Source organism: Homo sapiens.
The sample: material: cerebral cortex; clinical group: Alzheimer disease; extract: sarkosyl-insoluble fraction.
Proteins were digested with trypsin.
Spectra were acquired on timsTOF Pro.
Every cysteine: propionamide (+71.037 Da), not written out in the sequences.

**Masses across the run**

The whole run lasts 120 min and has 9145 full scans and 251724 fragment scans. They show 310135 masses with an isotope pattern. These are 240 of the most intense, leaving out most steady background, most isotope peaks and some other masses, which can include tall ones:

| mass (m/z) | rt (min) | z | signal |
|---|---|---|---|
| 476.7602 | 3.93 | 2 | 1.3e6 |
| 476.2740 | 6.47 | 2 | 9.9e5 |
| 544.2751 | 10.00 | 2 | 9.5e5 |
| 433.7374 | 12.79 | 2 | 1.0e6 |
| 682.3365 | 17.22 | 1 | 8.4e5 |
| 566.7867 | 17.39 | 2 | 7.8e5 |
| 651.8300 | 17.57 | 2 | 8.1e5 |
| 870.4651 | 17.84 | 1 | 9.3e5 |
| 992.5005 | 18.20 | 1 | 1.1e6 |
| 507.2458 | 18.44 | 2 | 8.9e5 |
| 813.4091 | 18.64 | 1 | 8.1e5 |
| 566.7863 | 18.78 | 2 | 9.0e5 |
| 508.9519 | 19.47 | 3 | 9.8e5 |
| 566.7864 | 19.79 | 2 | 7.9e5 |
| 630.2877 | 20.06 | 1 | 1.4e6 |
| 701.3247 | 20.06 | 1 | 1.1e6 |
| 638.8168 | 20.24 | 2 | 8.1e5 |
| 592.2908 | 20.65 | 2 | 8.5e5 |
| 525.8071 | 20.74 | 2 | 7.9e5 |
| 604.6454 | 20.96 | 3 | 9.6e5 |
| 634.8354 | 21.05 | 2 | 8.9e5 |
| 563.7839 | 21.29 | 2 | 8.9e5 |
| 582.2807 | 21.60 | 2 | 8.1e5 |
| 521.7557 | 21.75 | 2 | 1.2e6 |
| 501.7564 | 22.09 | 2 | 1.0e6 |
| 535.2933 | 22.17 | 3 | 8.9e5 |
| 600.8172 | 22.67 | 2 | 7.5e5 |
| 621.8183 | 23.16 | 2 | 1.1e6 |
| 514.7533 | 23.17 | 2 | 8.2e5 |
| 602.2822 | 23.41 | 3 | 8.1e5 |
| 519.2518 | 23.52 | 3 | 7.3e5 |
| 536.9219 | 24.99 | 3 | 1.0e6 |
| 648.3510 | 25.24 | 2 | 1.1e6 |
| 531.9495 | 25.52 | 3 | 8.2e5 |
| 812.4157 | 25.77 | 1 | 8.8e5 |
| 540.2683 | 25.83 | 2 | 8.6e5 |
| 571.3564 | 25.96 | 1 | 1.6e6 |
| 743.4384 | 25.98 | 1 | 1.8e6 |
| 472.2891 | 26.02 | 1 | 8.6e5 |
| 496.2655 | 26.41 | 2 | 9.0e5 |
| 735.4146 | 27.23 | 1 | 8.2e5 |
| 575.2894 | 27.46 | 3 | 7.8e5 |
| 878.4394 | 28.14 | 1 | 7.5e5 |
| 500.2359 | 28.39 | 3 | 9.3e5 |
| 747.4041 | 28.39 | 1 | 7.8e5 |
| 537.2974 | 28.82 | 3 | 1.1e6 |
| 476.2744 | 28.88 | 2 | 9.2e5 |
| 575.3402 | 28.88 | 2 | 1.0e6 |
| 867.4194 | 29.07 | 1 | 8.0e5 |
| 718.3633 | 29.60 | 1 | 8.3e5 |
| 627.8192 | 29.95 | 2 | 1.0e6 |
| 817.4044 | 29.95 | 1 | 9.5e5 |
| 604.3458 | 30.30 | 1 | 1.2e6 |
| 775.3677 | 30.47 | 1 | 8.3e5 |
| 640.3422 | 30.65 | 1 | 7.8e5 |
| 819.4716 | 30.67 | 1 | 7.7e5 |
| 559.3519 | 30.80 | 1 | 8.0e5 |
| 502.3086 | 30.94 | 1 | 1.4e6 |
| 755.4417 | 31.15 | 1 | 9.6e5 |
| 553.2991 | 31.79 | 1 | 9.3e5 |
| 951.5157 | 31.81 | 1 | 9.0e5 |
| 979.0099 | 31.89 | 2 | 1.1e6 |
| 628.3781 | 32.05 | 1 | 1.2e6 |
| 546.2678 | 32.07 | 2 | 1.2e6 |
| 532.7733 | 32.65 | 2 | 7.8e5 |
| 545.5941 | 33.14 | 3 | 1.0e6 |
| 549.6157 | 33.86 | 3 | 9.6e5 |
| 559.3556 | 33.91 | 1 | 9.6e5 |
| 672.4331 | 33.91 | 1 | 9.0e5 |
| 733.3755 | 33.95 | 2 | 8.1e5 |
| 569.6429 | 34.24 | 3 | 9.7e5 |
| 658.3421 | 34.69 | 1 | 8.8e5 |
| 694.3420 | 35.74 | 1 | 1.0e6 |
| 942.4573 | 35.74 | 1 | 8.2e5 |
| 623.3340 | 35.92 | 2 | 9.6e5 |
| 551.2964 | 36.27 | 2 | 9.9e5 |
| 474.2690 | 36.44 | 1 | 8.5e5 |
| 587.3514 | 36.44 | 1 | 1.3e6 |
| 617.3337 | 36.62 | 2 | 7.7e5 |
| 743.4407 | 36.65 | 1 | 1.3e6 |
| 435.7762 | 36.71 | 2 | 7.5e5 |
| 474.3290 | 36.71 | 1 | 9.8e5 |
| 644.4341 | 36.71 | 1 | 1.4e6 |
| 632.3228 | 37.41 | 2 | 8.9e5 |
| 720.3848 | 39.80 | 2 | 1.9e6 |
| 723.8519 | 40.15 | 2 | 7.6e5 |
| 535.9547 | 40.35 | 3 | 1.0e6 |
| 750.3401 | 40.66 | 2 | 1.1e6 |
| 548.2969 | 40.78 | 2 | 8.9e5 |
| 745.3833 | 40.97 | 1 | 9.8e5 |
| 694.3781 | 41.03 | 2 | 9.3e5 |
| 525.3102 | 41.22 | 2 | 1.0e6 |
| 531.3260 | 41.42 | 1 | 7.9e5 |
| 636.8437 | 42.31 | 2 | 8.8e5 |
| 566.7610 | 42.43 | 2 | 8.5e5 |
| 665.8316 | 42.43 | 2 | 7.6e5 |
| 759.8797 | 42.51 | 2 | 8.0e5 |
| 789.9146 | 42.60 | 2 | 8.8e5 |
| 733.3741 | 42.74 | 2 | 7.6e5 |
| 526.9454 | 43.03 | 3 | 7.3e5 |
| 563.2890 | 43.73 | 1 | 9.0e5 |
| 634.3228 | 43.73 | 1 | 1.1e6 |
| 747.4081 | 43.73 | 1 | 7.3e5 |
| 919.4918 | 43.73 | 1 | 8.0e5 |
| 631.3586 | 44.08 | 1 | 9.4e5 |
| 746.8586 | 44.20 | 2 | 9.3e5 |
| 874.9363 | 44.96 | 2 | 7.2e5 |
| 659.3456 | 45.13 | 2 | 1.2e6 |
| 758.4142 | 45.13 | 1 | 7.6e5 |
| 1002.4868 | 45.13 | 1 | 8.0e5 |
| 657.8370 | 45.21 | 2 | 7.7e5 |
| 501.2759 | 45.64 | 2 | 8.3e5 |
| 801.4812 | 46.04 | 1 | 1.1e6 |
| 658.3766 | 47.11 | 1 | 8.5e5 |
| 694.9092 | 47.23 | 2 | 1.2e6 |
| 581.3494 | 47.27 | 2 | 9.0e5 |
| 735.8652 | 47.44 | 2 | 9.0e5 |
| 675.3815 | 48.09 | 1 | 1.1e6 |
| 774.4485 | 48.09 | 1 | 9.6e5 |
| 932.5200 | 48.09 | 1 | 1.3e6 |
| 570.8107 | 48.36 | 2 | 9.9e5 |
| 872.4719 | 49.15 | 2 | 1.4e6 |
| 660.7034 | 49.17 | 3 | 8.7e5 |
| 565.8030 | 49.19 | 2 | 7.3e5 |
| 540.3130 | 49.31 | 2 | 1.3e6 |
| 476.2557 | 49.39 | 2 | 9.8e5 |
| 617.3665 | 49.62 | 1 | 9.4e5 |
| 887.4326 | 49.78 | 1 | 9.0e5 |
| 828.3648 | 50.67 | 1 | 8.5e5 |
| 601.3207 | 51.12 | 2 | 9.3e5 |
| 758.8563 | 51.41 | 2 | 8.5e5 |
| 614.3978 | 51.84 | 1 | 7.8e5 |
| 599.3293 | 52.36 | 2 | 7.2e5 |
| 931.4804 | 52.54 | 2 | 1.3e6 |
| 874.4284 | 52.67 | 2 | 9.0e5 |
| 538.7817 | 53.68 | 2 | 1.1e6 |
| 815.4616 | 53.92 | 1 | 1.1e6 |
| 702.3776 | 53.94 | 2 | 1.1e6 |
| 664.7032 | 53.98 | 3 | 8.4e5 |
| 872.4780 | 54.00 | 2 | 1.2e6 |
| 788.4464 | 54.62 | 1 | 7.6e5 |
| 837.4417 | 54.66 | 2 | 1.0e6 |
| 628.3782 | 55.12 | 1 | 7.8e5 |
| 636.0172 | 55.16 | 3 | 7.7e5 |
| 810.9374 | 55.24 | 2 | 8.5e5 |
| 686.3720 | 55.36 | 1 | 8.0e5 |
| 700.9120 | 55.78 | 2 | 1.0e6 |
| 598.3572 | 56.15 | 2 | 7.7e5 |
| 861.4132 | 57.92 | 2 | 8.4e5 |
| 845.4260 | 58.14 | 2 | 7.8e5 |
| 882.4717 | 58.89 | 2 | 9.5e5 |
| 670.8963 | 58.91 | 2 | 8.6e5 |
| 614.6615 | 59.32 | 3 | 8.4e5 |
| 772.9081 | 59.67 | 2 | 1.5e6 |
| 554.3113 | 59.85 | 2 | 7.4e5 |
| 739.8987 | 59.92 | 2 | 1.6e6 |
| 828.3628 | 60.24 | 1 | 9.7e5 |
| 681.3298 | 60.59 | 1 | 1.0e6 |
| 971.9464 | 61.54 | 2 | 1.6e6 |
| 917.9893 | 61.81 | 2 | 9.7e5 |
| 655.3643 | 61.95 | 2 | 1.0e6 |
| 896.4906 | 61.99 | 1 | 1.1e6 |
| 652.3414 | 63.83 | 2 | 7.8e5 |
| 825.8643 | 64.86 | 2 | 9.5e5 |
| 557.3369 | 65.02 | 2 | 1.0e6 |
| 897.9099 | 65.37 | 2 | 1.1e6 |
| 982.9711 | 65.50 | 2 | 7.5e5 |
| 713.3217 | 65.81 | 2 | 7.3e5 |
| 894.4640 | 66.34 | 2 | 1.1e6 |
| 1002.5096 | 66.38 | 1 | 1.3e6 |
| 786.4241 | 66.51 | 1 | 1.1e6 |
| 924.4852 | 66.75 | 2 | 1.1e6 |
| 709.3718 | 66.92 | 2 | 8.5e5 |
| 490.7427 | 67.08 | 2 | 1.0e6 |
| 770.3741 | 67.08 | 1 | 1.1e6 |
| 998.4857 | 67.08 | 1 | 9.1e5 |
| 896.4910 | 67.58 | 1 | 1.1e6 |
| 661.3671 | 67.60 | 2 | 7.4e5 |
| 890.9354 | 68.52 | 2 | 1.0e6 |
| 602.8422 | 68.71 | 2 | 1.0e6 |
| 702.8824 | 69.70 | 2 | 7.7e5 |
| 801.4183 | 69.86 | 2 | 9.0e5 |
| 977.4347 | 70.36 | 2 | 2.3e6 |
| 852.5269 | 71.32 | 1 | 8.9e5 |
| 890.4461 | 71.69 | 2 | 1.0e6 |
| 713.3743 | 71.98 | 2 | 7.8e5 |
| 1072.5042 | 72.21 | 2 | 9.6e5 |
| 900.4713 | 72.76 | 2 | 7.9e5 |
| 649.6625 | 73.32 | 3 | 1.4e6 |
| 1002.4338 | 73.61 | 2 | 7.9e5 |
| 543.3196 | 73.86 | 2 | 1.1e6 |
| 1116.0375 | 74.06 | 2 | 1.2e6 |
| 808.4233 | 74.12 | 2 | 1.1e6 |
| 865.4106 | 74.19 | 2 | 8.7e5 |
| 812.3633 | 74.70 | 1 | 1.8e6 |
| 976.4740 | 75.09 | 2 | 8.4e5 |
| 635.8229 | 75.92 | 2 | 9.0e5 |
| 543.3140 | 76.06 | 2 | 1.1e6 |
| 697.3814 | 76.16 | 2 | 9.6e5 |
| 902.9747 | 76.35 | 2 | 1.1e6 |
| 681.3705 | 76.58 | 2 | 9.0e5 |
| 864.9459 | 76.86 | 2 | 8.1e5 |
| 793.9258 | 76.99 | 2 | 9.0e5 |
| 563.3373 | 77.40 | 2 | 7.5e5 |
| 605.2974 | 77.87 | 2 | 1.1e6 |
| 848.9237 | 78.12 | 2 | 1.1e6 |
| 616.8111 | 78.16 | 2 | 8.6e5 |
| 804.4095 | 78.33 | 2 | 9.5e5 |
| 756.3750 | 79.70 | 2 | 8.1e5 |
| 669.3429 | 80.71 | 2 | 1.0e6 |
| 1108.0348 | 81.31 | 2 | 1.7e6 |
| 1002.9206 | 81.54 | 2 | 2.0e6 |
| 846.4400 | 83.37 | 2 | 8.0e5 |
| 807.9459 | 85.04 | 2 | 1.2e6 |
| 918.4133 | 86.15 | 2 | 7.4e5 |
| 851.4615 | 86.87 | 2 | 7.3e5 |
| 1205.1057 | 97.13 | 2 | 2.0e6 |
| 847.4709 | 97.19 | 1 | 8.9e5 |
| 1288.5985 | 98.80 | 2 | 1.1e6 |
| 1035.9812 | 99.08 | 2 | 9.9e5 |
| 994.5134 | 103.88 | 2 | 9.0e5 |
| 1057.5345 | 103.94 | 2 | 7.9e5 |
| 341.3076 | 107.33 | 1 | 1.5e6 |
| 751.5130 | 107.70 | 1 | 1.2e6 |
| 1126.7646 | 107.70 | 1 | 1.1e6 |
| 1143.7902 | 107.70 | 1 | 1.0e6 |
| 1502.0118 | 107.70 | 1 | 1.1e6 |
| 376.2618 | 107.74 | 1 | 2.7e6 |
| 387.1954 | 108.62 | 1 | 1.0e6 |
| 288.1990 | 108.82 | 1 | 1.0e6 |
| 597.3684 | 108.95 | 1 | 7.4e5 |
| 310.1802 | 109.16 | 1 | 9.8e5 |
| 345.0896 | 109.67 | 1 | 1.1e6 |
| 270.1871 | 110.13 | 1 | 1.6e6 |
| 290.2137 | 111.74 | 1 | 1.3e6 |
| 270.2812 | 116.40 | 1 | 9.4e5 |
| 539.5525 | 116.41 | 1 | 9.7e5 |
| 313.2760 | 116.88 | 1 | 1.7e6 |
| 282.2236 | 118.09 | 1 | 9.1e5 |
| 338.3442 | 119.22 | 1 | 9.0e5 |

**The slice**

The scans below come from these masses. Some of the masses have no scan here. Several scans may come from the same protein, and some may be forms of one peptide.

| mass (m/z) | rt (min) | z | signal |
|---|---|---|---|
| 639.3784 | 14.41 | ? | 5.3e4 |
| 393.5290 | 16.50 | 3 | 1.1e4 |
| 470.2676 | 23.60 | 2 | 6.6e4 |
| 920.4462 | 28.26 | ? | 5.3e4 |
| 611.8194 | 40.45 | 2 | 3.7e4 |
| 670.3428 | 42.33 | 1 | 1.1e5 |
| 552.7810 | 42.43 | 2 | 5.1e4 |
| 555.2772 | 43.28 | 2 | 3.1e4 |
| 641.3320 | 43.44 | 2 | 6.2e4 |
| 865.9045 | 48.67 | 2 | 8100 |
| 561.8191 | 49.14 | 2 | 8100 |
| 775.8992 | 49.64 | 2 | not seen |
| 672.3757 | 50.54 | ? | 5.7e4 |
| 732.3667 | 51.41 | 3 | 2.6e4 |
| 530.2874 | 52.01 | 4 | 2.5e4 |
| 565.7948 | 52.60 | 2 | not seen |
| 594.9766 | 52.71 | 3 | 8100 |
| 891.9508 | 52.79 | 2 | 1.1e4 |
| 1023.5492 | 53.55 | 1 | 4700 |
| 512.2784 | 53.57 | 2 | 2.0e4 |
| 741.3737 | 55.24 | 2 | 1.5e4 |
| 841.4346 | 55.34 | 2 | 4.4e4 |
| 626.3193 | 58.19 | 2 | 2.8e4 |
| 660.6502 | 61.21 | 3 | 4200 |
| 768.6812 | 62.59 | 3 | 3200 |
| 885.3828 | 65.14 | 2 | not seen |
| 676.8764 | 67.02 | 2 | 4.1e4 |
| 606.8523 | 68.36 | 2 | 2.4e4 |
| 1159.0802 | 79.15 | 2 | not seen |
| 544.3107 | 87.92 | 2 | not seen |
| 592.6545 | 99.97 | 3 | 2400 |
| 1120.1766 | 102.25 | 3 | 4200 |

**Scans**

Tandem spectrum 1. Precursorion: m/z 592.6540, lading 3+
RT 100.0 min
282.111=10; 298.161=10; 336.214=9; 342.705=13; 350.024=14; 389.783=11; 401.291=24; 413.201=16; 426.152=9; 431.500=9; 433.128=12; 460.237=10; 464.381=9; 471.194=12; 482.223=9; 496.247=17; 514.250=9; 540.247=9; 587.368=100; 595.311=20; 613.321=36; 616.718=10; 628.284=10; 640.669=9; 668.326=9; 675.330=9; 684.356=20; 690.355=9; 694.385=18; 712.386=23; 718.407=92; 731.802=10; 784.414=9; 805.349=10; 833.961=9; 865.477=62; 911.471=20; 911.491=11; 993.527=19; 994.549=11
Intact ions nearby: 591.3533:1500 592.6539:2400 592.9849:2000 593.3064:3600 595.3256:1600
What it could be:
  VPSDITVAQFMWIIR 99%
Fragment matches:
  587.368 y4
  718.407 y5
  865.477 y6
  613.321 b6
  401.291 y3
  712.386 b7
  595.311 b6-H2O
  993.527 y7
  694.385 b7-H2O
  413.201 internal-PSDI
  911.491 b9
  514.250 internal-PSDIT

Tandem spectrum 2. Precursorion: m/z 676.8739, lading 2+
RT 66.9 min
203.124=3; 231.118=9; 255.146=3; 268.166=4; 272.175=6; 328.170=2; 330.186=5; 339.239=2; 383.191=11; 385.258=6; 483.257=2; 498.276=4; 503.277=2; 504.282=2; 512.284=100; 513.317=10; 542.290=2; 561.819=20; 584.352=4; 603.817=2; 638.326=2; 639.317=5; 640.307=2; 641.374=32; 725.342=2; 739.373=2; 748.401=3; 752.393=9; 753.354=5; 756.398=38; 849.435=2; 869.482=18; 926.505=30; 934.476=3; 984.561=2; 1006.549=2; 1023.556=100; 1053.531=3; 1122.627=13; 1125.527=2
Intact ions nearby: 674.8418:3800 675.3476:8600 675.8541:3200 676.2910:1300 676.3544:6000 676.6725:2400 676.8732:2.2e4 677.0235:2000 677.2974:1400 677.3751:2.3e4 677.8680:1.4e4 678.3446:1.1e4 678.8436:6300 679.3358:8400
What it could be:
  MVVPGLDGAQIPR 99%
Fragment matches:
  512.284 y10^2
  1023.556 y10
  756.398 y7
  641.374 y6
  926.505 y9
  561.819 y11^2
  869.482 y8
  1122.627 y11
  383.191 internal-PGLD
  513.317 y4
  231.118 b2
  272.175 y2
  385.258 y3
  330.186 b3
  584.352 y5
  268.166 internal-PGL
  203.124 a2
  255.146 y2-NH3
  1006.549 y10-NH3
  739.373 y7-NH3
  503.277 y10-H2O^2

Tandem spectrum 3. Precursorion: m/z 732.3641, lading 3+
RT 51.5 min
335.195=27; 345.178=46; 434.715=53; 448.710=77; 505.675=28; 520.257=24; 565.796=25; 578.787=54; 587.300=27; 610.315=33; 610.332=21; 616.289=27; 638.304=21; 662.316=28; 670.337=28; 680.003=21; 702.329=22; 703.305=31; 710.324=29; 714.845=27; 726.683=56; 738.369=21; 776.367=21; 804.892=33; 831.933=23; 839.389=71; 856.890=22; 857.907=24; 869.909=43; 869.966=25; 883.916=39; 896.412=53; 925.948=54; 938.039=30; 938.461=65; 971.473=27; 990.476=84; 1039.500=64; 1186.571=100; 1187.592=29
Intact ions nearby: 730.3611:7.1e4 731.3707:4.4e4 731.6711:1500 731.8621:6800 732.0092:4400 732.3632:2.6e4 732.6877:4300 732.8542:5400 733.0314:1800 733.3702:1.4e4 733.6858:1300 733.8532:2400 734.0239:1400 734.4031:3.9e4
What it could be:
  SKEIEN(deam)GHIFTVNDQFTSK 98%
Fragment matches:
  1186.571 y10
  990.476 y17^2
  448.710 b8^2
  839.389 y7
  938.461 y8
  1039.500 y9
  726.683 prec-NH3^3
  925.948 y16^2
  578.787 b10^2
  896.412 b8
  345.178 b3
  610.315 y5
  804.892 y14^2
  670.337 b12-NH3^2
  587.300 b5
  335.195 y3
  520.257 y9^2
  702.329 b6
  738.369 y13-H2O^2

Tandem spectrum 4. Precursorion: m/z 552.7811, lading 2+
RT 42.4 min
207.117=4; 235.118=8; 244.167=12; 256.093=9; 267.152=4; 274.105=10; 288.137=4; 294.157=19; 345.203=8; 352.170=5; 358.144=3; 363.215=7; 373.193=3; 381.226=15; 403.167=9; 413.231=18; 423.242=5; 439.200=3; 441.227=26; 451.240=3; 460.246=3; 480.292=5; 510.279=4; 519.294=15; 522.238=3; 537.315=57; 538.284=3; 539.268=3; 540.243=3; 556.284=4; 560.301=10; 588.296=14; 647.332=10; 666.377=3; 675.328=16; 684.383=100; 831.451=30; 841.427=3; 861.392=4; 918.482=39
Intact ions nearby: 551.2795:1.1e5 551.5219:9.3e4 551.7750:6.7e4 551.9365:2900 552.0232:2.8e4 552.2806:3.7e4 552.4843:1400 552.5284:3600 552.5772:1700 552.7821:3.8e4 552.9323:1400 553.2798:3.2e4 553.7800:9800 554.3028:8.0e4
What it could be:
  DASFFGVHPK 99%
Fragment matches:
  684.383 y6
  537.315 y5
  918.482 y8
  831.451 y7
  441.227 internal-FGVH
  294.157 internal-GVH
  381.226 y3
  244.167 y2
  274.105 b3
  256.093 b3-H2O
  403.167 b4-H2O
  235.118 internal-HP
  363.215 y3-H2O
  480.292 y4
  861.392 b8
  451.240 y8-NH3^2
  439.200 internal-SFFG

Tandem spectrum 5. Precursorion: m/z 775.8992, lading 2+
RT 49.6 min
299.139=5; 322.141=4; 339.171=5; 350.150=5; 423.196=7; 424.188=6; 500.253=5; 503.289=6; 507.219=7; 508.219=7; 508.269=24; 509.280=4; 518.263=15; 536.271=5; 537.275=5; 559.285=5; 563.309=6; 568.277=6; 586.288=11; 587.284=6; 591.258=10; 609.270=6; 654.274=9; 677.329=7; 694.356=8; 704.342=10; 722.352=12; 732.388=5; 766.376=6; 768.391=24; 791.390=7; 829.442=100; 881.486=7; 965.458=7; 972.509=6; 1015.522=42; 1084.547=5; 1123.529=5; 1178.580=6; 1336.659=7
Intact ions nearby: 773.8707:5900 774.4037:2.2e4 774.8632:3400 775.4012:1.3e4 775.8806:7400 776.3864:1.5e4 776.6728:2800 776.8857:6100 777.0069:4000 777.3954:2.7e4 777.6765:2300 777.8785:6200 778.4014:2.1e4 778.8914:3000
What it could be:
  LTTGYWPTQSATPK 90%
Fragment matches:
  829.442 y8
  1015.522 y9
  508.269 y9^2
  518.263 b5-H2O
  722.352 b6
  586.288 internal-PTQSAT
  704.342 b6-H2O
  694.356 a6
  508.219 internal-TGYW
  1336.659 y12
  503.289 y5
  1178.580 y10
  536.271 b5
  732.388 y7
  350.150 internal-YW
  322.141 internal-TGY

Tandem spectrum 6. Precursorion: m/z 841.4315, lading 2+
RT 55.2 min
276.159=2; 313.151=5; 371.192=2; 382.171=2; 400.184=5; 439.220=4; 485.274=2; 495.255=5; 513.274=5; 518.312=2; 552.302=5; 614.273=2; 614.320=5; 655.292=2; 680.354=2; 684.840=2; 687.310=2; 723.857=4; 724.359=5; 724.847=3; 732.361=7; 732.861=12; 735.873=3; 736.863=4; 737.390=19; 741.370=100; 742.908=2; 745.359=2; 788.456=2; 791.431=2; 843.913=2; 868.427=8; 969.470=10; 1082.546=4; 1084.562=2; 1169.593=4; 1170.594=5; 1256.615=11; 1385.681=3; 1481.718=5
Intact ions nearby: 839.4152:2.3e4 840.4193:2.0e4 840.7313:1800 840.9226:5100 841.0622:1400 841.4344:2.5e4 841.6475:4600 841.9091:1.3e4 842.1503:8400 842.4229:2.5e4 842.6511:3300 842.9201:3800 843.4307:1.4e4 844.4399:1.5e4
What it could be:
  TVPQSSLTMGQLYEK 99%
Fragment matches:
  741.370 y13^2
  737.390 y6
  732.861 y13-NH3^2
  1256.615 y11
  969.470 y8
  868.427 y7
  732.361 y13-H2O^2
  614.320 internal-PQSSLT
  1481.718 y13
  552.302 y4
  313.151 internal-PQS
  513.274 b5
  400.184 internal-PQSS
  1170.594 y10 M+1
  495.255 b5-H2O
  1169.593 y10
  1082.546 y9
  439.220 y3
  485.274 a5
  680.354 y5
  276.159 y2

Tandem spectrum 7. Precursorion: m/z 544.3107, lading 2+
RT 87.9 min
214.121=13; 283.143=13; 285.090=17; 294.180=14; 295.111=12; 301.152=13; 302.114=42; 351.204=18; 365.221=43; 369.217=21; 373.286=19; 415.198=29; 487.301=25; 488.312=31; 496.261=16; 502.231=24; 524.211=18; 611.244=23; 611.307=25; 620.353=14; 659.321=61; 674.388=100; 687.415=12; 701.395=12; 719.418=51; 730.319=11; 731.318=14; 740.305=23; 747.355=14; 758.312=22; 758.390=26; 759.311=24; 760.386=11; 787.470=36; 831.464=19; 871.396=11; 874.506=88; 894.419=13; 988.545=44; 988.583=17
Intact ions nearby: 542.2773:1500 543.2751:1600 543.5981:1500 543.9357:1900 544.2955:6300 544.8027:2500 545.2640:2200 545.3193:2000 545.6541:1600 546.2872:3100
What it could be:
  VNSIWDLLK 99%
Fragment matches:
  674.388 y5
  874.506 y7
  988.545 y8
  787.470 y6
  488.312 y4
  415.198 internal-IWD
  502.231 internal-SIWD
  373.286 y3
  214.121 b2
  301.152 b3
  283.143 b3-H2O

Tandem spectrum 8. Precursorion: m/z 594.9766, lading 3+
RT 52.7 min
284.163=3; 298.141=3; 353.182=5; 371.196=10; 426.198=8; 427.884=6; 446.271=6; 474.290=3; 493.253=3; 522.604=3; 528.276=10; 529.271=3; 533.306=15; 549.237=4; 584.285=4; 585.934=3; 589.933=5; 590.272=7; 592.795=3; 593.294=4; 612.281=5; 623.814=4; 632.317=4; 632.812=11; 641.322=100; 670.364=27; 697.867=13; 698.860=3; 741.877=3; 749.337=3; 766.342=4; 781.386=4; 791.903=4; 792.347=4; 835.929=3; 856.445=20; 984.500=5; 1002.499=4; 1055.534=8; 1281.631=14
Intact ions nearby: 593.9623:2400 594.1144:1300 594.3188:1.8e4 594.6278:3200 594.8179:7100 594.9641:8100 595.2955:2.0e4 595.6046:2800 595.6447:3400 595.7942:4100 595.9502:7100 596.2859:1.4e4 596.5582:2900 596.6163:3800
What it could be:
  LSTSIPEAQWHSSLAR 99%
Fragment matches:
  641.322 y11^2
  670.364 y6
  856.445 y7
  533.306 y5
  1281.631 y11
  697.867 y12^2
  632.812 y11-NH3^2
  371.196 b4-H2O
  528.276 y9^2
  1055.534 y9
  426.198 internal-PEAQ
  446.271 y4
  984.500 y8
  612.281 internal-PEAQW
  632.317 y11-H2O^2
  791.903 y14^2
  593.294 y10^2 M+1
  584.285 y10-NH3^2
  298.141 internal-PEA
  284.163 b3-H2O
  592.795 y10^2
  749.337 internal-PEAQWH

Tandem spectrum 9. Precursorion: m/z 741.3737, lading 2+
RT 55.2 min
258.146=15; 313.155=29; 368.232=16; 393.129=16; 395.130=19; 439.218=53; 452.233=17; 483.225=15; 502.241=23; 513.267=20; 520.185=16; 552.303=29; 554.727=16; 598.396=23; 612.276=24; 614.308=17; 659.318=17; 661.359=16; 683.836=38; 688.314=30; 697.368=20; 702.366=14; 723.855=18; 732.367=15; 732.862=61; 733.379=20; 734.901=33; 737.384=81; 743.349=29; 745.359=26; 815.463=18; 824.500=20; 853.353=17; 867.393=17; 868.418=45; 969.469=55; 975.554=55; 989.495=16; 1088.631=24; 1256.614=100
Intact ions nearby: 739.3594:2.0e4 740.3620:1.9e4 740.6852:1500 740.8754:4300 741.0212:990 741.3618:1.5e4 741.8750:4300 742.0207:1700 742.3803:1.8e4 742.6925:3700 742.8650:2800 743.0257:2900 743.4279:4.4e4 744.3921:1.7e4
Compared with scan 6, the neutral mass is about 200.12 Da lighter. Shared peaks include that scan's y3, y4, y6, y7, y8 and y11. Shifted by that mass: scan 6's b5 to 313.155 (b3 here).
What it could be:
  PQSSLTMGQLYEK 99%
Fragment matches:
  1256.614 y11
  737.384 y6
  732.862 prec-NH3^2
  969.469 y8
  439.218 y3
  868.418 y7
  683.836 y12-H2O^2
  552.303 y4
  313.155 b3
  745.359 b7
  513.267 b5
  614.308 b6
  732.367 prec-H2O^2
  258.146 y2-H2O

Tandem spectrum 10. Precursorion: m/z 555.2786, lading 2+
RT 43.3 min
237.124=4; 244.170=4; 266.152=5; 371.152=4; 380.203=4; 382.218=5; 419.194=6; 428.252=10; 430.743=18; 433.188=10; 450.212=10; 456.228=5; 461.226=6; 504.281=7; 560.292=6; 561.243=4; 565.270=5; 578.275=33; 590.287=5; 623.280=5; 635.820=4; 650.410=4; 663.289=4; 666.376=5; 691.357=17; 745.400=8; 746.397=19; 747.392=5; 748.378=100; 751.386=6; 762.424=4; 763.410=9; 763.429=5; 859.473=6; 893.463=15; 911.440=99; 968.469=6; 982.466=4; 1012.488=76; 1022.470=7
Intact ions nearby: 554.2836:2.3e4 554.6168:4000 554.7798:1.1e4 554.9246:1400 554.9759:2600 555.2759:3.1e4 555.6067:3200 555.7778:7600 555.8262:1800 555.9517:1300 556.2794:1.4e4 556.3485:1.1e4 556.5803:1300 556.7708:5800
What it could be:
  PTYGLQCTR 99%
Fragment matches:
  748.378 y6
  911.440 y7
  1012.488 y8
  578.275 y4
  691.357 y5
  433.188 y3-NH3
  450.212 y3
  419.194 b4
  456.228 y7^2
  561.243 y4-NH3

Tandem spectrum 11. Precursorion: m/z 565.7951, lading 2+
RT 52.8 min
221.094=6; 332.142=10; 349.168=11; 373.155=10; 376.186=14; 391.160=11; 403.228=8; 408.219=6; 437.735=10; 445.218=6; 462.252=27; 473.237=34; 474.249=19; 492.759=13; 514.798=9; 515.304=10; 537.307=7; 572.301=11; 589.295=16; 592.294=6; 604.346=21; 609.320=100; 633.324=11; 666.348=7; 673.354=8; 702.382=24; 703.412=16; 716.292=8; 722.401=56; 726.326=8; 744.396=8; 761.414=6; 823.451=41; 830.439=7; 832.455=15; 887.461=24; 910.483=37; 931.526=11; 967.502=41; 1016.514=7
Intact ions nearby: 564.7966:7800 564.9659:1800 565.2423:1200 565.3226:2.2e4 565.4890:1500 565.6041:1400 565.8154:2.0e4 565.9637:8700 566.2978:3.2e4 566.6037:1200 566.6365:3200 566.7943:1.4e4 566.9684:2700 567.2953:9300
What it could be:
  YGSTLFLCR 90%
Fragment matches:
  609.320 y4
  722.401 y5
  967.502 y8
  823.451 y6
  910.483 y7
  462.252 y3
  349.168 y2
  391.160 b4-H2O
  332.142 y2-NH3
  403.228 y6-H2O^2
  592.294 y4-NH3
  445.218 y3-NH3
  221.094 b2

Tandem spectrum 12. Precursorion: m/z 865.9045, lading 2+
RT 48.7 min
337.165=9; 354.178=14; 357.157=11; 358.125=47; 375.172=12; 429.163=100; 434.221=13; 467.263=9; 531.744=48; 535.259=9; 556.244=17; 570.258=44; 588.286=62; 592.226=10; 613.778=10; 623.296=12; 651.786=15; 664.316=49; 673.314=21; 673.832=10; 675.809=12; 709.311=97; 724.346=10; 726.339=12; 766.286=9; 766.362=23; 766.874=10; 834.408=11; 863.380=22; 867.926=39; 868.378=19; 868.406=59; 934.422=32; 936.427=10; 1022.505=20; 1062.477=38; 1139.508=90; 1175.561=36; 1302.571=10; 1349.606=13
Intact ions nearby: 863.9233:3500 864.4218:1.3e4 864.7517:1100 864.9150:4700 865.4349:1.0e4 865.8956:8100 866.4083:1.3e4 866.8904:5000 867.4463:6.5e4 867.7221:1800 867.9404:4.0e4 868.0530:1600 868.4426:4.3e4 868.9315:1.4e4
What it could be:
  HAQPTCPGAQLCTVY 99%
Fragment matches:
  709.311 b6
  588.286 b11^2
  531.744 b10^2
  1062.477 b10
  1175.561 b11
  934.422 b9
  766.362 b14-H2O^2
  863.380 b8
  1022.505 y9
  556.244 y4
  354.178 internal-PGAQ
  434.221 b4
  1349.606 b12
  375.172 internal-CTV
  357.157 internal-CTV-H2O
  535.259 b5
  467.263 internal-PGAQL
  337.165 b3

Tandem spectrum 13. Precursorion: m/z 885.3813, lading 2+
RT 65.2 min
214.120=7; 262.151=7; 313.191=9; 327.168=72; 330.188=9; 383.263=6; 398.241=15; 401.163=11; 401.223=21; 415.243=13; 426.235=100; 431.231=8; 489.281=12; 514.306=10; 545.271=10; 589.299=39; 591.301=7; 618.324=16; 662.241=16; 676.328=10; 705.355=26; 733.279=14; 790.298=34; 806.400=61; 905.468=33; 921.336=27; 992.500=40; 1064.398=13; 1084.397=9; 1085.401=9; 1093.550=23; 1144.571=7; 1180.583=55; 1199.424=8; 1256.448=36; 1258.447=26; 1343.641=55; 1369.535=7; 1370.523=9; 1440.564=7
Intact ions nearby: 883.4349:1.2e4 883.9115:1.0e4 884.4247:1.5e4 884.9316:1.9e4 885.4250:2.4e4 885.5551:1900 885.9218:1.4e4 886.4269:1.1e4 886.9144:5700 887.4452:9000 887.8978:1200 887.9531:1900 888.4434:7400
What it could be:
  VVMALGDYMGASCHAC 99%
Fragment matches:
  1256.448 y11
  790.298 y7
  921.336 y8
  401.223 b4
  662.241 y5
  733.279 y6
  401.163 y3
  514.306 b5
  1085.401 y9 M+1
  330.188 b3
  1084.397 y9
  1199.424 y10
  1440.564 y13
  1369.535 y12

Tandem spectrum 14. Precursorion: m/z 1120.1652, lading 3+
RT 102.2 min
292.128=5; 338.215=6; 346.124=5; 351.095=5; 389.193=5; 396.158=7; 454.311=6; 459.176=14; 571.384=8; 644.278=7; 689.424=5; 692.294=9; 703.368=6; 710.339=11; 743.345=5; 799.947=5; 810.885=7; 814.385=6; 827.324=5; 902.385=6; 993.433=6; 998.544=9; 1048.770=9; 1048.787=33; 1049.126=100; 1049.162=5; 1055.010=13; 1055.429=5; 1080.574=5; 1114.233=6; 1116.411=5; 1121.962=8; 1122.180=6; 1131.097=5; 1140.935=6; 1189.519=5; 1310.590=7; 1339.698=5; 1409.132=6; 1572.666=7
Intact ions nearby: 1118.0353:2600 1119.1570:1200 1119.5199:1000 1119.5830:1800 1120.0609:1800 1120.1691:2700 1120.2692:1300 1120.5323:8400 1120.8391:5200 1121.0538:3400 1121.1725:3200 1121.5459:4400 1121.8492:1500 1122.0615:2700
What it could be:
  LTPGCEAEAETEAICFFVQQFTDMEHNR 60%
  another sequence or form 40%
Fragment matches:
  1049.126 y26^3 M+1
  1048.787 y26^3
  1572.666 y26^2
  644.278 y10-H2O^2
  902.385 y7
  743.345 b7

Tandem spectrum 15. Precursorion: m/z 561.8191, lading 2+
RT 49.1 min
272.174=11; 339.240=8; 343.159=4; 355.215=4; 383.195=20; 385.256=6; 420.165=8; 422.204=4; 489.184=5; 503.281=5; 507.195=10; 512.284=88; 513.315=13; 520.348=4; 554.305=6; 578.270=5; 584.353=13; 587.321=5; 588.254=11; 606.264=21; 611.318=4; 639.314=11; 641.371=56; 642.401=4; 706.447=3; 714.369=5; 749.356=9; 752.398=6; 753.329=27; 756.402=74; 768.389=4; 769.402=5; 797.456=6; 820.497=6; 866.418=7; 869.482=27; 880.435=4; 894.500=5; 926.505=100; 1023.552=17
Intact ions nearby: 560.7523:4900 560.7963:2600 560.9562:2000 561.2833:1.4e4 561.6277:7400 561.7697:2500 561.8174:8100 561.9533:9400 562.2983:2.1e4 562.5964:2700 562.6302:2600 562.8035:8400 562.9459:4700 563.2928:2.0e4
Relative to scan 2, this peptide measures about 230.11 Da lighter. The peaks in common include scan 2's y4, y5, y6, y7, y8, y9, y10 and y10^2.
What it could be:
  VPGLDGAQIPR 99%
Fragment matches:
  926.505 y9
  512.284 y10^2
  756.402 y7
  641.371 y6
  869.482 y8
  383.195 internal-PGLD
  1023.552 y10
  584.353 y5
  513.315 y4
  272.174 y2
  385.256 y3
  503.281 y10-H2O^2
  343.159 internal-GLDG

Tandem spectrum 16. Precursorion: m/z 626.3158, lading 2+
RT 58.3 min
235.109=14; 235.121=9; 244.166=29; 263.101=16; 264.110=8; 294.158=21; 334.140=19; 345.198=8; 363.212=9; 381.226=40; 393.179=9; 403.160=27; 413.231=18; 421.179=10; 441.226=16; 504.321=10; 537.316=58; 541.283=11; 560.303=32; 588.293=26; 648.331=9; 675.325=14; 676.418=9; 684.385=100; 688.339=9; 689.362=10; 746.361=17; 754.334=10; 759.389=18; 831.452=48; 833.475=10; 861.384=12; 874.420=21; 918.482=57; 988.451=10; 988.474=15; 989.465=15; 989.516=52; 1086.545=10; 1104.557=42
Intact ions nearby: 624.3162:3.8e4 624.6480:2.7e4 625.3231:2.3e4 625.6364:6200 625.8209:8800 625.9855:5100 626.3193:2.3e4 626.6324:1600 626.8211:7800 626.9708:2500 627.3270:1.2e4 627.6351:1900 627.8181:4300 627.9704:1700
Relative to scan 4, the neutral mass is about 147.07 Da heavier. The peaks in common include that scan's y2, y3, y5, y6, y7 and y8. Shifted by that mass: that scan's b3 to 421.179 (b4 here).
What it could be:
  FDASFFGVHPK 99%
Fragment matches:
  684.385 y6
  537.316 y5
  918.482 y8
  989.516 y9
  831.452 y7
  1104.557 y10
  381.226 y3
  244.166 y2
  403.160 b4-H2O
  294.158 internal-GVH
  334.140 b3
  441.226 internal-FGVH
  263.101 b2
  235.109 a2
  421.179 b4
  1086.545 y10-H2O
  754.334 b7-H2O
  235.121 internal-HP
  393.179 a4
  363.212 y3-H2O

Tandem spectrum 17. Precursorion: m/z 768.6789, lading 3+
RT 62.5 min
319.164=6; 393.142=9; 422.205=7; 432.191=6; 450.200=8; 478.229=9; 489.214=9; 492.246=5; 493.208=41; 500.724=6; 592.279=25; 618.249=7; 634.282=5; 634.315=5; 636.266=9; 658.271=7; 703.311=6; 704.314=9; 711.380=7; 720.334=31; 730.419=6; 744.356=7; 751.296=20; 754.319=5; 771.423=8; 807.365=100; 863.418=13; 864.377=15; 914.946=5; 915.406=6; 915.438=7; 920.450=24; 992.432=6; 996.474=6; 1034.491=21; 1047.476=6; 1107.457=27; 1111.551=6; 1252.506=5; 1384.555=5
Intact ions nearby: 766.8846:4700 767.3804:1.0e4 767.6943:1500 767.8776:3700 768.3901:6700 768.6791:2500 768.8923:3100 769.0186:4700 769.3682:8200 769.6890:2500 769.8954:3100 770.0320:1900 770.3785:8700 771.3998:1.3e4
What it could be:
  TGGAYGEDLGADYNLSQVCDGK 99%
Fragment matches:
  807.365 y7
  493.208 y4
  720.334 y6
  1107.457 b12
  592.279 y5
  920.450 y8
  1034.491 y9
  751.296 b8
  864.377 b9
  636.266 b7
  393.142 internal-DYN
  489.214 b6-H2O
  478.229 internal-YNLS
  450.200 b5
  422.205 a5
  618.249 b7-H2O
  319.164 y3
  992.432 b11
  432.191 b5-H2O
  703.311 y6-NH3
  1252.506 b13-H2O
  1384.555 b14

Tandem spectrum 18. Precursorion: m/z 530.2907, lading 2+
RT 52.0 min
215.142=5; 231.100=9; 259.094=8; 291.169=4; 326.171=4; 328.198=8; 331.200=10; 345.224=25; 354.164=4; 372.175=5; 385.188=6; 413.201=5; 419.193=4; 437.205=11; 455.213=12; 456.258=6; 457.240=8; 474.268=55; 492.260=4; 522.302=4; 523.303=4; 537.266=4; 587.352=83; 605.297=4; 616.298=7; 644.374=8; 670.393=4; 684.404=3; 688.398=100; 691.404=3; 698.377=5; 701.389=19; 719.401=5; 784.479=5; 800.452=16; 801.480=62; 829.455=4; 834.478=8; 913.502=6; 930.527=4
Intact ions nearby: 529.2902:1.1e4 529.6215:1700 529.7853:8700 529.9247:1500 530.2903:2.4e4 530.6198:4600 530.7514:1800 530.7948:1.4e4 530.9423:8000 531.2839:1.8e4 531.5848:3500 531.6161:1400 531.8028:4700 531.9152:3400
What it could be:
  EELTLEGIR 99%
Fragment matches:
  688.398 y6
  587.352 y5
  801.480 y7
  474.268 y4
  345.224 y3
  455.213 b4-H2O
  231.100 a2
  259.094 b2
  328.198 y3-NH3
  457.240 y4-NH3
  913.502 y8-NH3
  456.258 y4-H2O
  372.175 b3
  930.527 y8
  670.393 y6-H2O
  354.164 b3-H2O

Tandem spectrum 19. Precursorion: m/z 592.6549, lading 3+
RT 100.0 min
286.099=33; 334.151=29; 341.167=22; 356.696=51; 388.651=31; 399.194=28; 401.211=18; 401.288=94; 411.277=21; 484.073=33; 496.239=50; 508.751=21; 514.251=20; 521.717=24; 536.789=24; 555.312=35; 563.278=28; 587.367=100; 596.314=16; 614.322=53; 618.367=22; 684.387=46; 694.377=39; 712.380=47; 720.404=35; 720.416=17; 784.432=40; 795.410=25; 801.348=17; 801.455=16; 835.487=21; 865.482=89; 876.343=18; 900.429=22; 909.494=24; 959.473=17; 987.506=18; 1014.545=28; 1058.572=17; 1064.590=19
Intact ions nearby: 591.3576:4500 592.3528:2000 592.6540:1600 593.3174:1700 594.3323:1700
Same precursor as scan 1 and at about the same time. The peaks in common include that scan's b7, y3, y4 and y6.
What it could be:
  VPSDITVAQFMWIIR 80%
  another sequence or form 20%
Fragment matches:
  587.367 y4
  401.288 y3
  865.482 y6
  712.380 b7
  694.377 b7-H2O
  399.194 b4
  514.251 internal-PSDIT
  1064.590 y8
  1058.572 b10

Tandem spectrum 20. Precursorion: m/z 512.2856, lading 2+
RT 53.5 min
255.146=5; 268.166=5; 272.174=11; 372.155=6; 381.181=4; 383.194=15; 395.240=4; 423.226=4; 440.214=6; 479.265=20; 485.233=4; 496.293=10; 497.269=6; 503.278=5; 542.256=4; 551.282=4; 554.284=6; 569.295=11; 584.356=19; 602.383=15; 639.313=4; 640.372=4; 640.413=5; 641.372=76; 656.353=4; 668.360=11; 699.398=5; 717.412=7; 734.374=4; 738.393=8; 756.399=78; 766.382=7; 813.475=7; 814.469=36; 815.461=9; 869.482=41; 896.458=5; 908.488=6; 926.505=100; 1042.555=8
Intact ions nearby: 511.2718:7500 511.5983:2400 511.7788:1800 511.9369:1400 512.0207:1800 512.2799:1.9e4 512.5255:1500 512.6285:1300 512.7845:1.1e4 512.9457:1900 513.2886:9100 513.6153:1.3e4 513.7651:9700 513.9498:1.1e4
Relative to scan 15, this peptide measures about 99.07 Da lighter. Recurring here: scan 15's y2, y5, y6, y7, y8 and y9.
What it could be:
  PGLDGAQIPR 99%
Fragment matches:
  926.505 y9
  756.399 y7
  641.372 y6
  869.482 y8
  584.356 y5
  383.194 b4
  272.174 y2
  496.293 y4-NH3
  738.393 y7-H2O
  372.155 internal-DGAQ
  908.488 y9-H2O
  440.214 b5
  268.166 b3
  255.146 y2-NH3
  503.278 prec-H2O^2
  734.374 b8-H2O
  639.313 b7

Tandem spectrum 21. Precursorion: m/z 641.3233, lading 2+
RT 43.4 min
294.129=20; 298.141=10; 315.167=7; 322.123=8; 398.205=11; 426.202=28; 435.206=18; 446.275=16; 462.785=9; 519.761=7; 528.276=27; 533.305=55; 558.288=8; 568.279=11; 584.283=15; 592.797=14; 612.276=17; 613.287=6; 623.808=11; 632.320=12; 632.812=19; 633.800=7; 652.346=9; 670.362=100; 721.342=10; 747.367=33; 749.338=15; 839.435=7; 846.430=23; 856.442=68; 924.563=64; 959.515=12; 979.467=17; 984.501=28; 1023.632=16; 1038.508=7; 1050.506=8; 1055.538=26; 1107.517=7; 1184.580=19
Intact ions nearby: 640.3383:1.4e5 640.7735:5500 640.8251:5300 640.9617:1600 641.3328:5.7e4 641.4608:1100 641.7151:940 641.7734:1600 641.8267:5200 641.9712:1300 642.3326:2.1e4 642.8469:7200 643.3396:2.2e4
Compared with scan 8, the neutral mass is about 501.28 Da lighter. Shared peaks include scan 8's y4, y5, y6, y7, y8, y9, y9^2 and y10^2.
What it could be:
  PEAQWHSSLAR 99%
Fragment matches:
  670.362 y6
  856.442 y7
  533.305 y5
  984.501 y8
  426.202 b4
  528.276 y9^2
  1055.538 y9
  1184.580 y10
  632.812 prec-NH3^2
  612.276 b5
  446.275 y4
  584.283 y10-NH3^2
  749.338 b6
  592.797 y10^2
  632.320 prec-H2O^2
  398.205 a4
  298.141 b3
  721.342 a6
  652.346 y6-H2O
  1107.517 b10
  1038.508 y9-NH3
  519.761 y9-NH3^2

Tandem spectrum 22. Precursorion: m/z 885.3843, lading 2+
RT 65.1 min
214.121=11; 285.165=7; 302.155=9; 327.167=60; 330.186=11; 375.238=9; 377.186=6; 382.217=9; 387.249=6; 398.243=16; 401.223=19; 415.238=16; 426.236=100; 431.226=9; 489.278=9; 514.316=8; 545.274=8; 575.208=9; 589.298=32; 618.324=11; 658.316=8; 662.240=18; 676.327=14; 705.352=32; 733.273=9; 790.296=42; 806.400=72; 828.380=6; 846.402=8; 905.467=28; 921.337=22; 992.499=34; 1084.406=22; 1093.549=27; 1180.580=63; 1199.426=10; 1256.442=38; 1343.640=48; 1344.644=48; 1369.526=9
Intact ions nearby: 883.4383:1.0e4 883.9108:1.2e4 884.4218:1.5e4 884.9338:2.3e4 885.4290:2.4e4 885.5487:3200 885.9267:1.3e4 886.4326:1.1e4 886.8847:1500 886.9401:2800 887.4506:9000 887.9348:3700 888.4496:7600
The same precursor as scan 13 and at about the same time. The peaks in common include that scan's y5, y6, y7, y8, y9, y10, y11 and y12.
What it could be:
  VVMALGDYMGASCHAC 99%
Fragment matches:
  790.296 y7
  1256.442 y11
  921.337 y8
  1084.406 y9
  401.223 b4
  662.240 y5
  415.238 internal-VMAL
  330.186 b3
  1199.426 y10
  575.208 y4
  302.155 internal-VMA
  733.273 y6
  1369.526 y12
  514.316 b5

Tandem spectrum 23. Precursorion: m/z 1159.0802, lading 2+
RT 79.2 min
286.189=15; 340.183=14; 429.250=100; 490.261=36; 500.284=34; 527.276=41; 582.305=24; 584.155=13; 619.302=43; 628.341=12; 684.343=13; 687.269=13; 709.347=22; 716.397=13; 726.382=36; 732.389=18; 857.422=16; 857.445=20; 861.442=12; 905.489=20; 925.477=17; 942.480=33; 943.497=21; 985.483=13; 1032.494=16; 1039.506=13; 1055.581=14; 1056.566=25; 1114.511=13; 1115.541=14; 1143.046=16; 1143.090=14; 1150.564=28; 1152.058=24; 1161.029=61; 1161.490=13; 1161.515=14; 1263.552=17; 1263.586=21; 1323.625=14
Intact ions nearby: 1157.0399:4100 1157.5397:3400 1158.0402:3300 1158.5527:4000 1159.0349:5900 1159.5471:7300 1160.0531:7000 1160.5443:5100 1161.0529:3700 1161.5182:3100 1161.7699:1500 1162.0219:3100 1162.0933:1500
What it could be:
  DALNLAQMQEQTLQLEQQSK selected as M+1 50%
  DALNLAQMQEQTLQ(deam)LEQQSK 30%
  another sequence or form 20%
Fragment matches (best match):
  619.302 y5
  527.276 b5
  726.382 b7
  490.261 y4
  1056.566 y9-H2O
  709.347 b7-NH3
  732.389 y6
  857.422 b8
  985.483 b9
  1114.511 b10

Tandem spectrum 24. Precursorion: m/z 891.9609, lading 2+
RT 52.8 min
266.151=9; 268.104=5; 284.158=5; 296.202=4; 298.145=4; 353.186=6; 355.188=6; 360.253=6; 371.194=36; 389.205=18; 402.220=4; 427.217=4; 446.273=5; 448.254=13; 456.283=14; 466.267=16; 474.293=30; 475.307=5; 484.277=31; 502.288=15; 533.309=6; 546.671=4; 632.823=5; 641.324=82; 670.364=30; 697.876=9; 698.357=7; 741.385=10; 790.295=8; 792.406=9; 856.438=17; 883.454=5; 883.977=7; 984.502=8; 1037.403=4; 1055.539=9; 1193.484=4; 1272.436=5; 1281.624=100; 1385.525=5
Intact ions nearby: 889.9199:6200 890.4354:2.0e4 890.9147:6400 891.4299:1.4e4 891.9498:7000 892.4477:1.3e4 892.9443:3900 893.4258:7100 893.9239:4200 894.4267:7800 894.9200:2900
Same neutral mass as scan 8, in a different charge state and at about the same time. Shared peaks include scan 8's y5, y6, y7, y8, y9, y11, y11^2 and y12^2.
What it could be:
  LSTSIPEAQWHSSLAR 99%
Fragment matches:
  1281.624 y11
  641.324 y11^2
  371.194 b4-H2O
  484.277 b5-H2O
  670.364 y6
  474.293 a5
  389.205 b4
  856.438 y7
  502.288 b5
  741.385 y13^2
  1055.539 y9
  697.876 y12^2
  984.502 y8
  533.309 y5
  284.158 b3-H2O
  883.454 prec-NH3^2
  446.273 y4
  427.217 internal-SIPE

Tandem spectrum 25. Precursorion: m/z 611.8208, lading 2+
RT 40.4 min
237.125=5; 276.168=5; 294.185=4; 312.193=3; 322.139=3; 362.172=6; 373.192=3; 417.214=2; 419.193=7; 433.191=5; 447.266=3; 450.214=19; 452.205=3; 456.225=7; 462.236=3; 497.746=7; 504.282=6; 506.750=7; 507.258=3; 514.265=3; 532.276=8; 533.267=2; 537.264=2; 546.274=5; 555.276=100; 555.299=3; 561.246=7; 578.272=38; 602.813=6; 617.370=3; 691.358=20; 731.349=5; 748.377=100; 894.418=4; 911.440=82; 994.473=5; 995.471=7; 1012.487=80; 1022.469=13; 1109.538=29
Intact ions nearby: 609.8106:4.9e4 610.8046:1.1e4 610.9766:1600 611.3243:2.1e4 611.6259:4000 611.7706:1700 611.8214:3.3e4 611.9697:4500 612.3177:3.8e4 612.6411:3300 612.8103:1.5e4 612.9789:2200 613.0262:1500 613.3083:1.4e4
Against scan 10, this peptide measures about 113.08 Da heavier. Shared peaks include scan 10's y3, y4, y5, y6, y7, y7^2 and y8. Shifted by that mass: that scan's b4 to 532.276 (b5 here).
What it could be:
  IPTYGLQCTR 99%
Fragment matches:
  555.276 y9^2
  748.377 y6
  911.440 y7
  1012.487 y8
  578.272 y4
  1109.538 y9
  691.358 y5
  450.214 y3
  532.276 b5
  456.225 y7^2
  419.193 internal-PTYG
  497.746 y8-H2O^2
  995.471 y8-NH3
  506.750 y8^2
  561.246 y4-NH3
  504.282 a5
  602.813 prec-H2O^2
  362.172 internal-PTY
  546.274 y9-H2O^2
  433.191 y3-NH3
  994.473 y8-H2O
  731.349 y6-NH3
  276.168 y2
  894.418 y7-NH3
  294.185 b3-H2O
  322.139 internal-TYG
  312.193 b3
  514.265 b5-H2O
  462.236 internal-YGLQ

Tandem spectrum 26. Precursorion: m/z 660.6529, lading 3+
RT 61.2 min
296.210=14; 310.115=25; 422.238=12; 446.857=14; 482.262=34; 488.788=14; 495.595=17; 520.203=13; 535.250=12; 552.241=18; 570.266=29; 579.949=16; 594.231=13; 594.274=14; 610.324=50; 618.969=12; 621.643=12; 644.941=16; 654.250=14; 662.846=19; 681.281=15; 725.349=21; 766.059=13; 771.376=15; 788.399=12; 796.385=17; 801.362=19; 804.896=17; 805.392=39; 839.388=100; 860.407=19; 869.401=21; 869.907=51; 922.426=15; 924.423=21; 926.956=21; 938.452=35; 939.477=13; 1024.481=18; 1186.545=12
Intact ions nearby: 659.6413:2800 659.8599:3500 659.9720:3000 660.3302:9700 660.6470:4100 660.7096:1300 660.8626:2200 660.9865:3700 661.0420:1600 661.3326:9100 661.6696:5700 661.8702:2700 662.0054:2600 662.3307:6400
Relative to scan 3, this peptide measures about 215.13 Da lighter. Recurring here: scan 3's y5, y7, y8 and y14^2. Shifted by that mass: scan 3's b8 to 681.281 (b6 here).
What it could be:
  EIEN(deam)GHIFTVNDQFTSK 95%
Fragment matches:
  839.388 y7
  610.324 y5
  938.452 y8
  482.262 y4
  310.115 internal-N(deam)GH
  869.401 y15^2
  924.423 b8-NH3
  725.349 y6
  860.407 y15-H2O^2
  1024.481 b9-H2O
  804.896 y14^2
  796.385 y14-NH3^2
  681.281 b6

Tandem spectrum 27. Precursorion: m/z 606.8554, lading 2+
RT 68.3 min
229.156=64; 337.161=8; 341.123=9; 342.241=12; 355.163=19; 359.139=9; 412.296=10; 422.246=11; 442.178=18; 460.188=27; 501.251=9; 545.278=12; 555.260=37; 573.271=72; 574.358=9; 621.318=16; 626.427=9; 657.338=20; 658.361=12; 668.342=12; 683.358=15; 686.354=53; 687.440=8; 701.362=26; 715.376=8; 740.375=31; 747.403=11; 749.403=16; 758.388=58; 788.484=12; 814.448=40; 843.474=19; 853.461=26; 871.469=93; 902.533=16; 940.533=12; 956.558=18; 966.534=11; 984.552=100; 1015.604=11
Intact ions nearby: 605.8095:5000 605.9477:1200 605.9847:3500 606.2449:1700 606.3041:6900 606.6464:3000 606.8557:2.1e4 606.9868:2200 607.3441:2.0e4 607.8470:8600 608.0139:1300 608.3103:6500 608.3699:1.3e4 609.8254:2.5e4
What it could be:
  GLKPSCTIIPL 85%
  another sequence or form 15%
Fragment matches:
  984.552 b9
  871.469 b8
  573.271 internal-PSCTI
  229.156 y2
  758.388 b7
  686.354 internal-PSCTII
  740.375 b7-H2O
  460.188 internal-PSCT
  853.461 b8-H2O
  657.338 b6
  843.474 a8
  956.558 a9
  342.241 y3
  966.534 b9-H2O
  359.139 internal-PSC

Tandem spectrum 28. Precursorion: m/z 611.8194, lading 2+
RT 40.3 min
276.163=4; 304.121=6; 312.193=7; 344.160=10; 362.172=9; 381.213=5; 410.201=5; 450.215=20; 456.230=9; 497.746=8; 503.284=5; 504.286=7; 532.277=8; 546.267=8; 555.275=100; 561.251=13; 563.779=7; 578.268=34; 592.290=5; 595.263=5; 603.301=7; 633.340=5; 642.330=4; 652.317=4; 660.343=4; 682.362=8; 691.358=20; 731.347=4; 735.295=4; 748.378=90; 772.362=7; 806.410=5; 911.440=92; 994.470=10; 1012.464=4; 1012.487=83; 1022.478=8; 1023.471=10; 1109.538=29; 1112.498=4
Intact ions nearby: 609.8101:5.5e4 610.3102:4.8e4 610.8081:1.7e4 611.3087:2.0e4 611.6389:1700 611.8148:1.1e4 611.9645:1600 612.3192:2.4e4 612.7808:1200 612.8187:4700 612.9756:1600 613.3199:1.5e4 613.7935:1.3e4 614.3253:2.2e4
Same precursor as scan 25 and at about the same time. The peaks in common include scan 25's y4, y5, y6, y7, y7^2, y8, y9 and y9^2.
What it could be:
  IPTYGLQCTR 99%
Fragment matches:
  555.275 y9^2
  911.440 y7
  748.378 y6
  1012.487 y8
  578.268 y4
  1109.538 y9
  691.358 y5
  450.215 y3
  561.251 y4-NH3
  344.160 internal-PTY-H2O
  994.470 y8-H2O
  362.172 internal-PTY
  456.230 y7^2
  497.746 y8-H2O^2
  546.267 y9-H2O^2
  532.277 b5
  603.301 prec-NH3^2
  312.193 b3
  731.347 y6-NH3
  276.163 y2

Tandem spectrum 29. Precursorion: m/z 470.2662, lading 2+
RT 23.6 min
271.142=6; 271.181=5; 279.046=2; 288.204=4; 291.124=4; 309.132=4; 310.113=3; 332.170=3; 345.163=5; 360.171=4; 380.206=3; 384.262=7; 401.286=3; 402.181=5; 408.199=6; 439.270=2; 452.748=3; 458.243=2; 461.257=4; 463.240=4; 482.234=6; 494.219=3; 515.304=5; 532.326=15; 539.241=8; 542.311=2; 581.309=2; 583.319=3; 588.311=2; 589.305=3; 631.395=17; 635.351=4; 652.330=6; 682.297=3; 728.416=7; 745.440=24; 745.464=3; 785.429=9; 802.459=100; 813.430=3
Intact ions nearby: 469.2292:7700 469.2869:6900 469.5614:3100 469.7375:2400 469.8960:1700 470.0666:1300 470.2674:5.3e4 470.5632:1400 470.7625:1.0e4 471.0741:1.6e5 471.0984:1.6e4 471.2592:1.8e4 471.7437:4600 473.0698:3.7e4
What it could be:
  HGNVMLLR 99%
Fragment matches:
  802.459 y7
  745.440 y6
  631.395 y5
  532.326 y4
  785.429 y7-NH3
  539.241 b5
  728.416 y6-NH3
  384.262 y3-NH3
  408.199 b4
  652.330 b6
  271.142 internal-GNV
  402.181 internal-GNVM
  515.304 y4-NH3
  271.181 y2-NH3
  461.257 prec-H2O^2
  309.132 b3
  288.204 y2
  291.124 b3-H2O
  401.286 y3
  380.206 a4
  458.243 internal-NVML

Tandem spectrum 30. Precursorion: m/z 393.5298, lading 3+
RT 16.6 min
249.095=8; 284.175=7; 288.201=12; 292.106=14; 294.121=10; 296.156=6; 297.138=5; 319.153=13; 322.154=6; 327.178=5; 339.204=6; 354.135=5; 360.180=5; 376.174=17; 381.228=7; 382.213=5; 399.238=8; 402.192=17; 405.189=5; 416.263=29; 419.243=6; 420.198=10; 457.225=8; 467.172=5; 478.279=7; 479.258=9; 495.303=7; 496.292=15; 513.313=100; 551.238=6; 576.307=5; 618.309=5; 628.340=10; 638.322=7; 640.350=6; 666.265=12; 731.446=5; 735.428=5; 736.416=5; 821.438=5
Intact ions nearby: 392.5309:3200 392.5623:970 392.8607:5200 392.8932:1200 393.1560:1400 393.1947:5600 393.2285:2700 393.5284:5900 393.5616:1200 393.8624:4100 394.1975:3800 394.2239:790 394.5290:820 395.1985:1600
What it could be:
  QAHT(-h2o)MDPQLR 80%
  another sequence or form 20%
Fragment matches:
  513.313 y4
  416.263 y3
  402.192 b4-H2O
  496.292 y4-NH3
  319.153 b3-H2O
  666.265 b6
  288.201 y2
  420.198 b4
  628.340 y5
  399.238 y3-NH3
  495.303 y4-H2O
  551.238 b5
  339.204 internal-PQL
  467.172 internal-HT(-h2o)MD

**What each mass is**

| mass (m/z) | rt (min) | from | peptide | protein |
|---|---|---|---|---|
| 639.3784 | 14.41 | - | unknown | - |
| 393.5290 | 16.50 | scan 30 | QAHT(-h2o)MDPQLR (uncertain) | FASN, if the peptide is right |
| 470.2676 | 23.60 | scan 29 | HGNVMLLR | FASN |
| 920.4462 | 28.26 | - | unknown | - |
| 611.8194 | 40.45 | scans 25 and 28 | IPTYGLQCTR | FASN |
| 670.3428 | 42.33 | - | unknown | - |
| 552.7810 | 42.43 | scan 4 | DASFFGVHPK | FASN |
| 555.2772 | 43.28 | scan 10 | PTYGLQCTR | FASN |
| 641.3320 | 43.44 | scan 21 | PEAQWHSSLAR | FASN |
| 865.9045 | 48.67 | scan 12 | HAQPTCPGAQLCTVY | FASN |
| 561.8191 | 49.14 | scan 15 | VPGLDGAQIPR | FASN |
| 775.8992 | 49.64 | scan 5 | LTTGYWPTQSATPK | CUL3 |
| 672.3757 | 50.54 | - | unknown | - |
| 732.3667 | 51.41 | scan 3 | SKEIEN(deam)GHIFTVNDQFTSK | CUL3 |
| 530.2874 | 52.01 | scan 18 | EELTLEGIR | EIF4A1 |
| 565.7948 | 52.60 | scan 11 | YGSTLFLCR | FASN |
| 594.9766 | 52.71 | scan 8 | LSTSIPEAQWHSSLAR | FASN |
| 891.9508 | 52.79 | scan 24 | LSTSIPEAQWHSSLAR | FASN |
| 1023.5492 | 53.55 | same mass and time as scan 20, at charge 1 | PGLDGAQIPR | FASN |
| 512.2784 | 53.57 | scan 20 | PGLDGAQIPR | FASN |
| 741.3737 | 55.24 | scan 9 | PQSSLTMGQLYEK | GABARAPL2 |
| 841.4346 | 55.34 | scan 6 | TVPQSSLTMGQLYEK | GABARAPL2 |
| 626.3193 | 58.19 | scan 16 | FDASFFGVHPK | FASN |
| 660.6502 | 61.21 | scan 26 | EIEN(deam)GHIFTVNDQFTSK | CUL3 |
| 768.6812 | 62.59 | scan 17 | TGGAYGEDLGADYNLSQVCDGK | FASN |
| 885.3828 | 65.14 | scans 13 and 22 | VVMALGDYMGASCHAC | EIF4A1 |
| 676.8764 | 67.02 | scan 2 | MVVPGLDGAQIPR | FASN |
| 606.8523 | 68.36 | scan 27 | GLKPSCTIIPL | FASN |
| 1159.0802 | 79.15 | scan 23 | DALNLAQMQEQTLQLEQQSK selected as M+1 (only a guess) | ATAD3A (or a close relative), if the peptide is right |
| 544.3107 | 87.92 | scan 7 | VNSIWDLLK | CUL3 |
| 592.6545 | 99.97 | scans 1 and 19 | VPSDITVAQFMWIIR | GABARAPL2 |
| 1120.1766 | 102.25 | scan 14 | LTPGCEAEAETEAICFFVQQFTDMEHNR (uncertain) | FASN, if the peptide is right |

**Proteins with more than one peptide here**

- Scans 1, 6 and 9: 3 peptides of Gamma-aminobutyric acid receptor-associated protein-like 2 (GABARAPL2, P60520). These scans cover residues 51-65 and 83-97 of its 117 residues. Scan 19 may belong here too.
- Scans 2, 4, 8, 10, 11, 12, 15, 16, 17, 20, 21, 24, 25, 27, 28 and 29: 14 peptides of Fatty acid synthase (FASN, P49327). These scans cover residues 60-70, 713-728, 774-784, 1159-1171, 1396-1404, 1553-1567, 2266-2275, 2440-2447 and 2450-2471 of its 2511 residues. Scans 14 and 30 may belong here too.
- Scans 3, 5, 7 and 26: 4 peptides of Cullin-3 (CUL3, Q13618). These scans cover residues 30-38, 508-521 and 650-668 of its 768 residues.
- Scans 13, 18 and 22: 2 peptides of Eukaryotic initiation factor 4A-I (EIF4A1, P60842). These scans cover residues 119-134 and 239-247 of its 406 residues.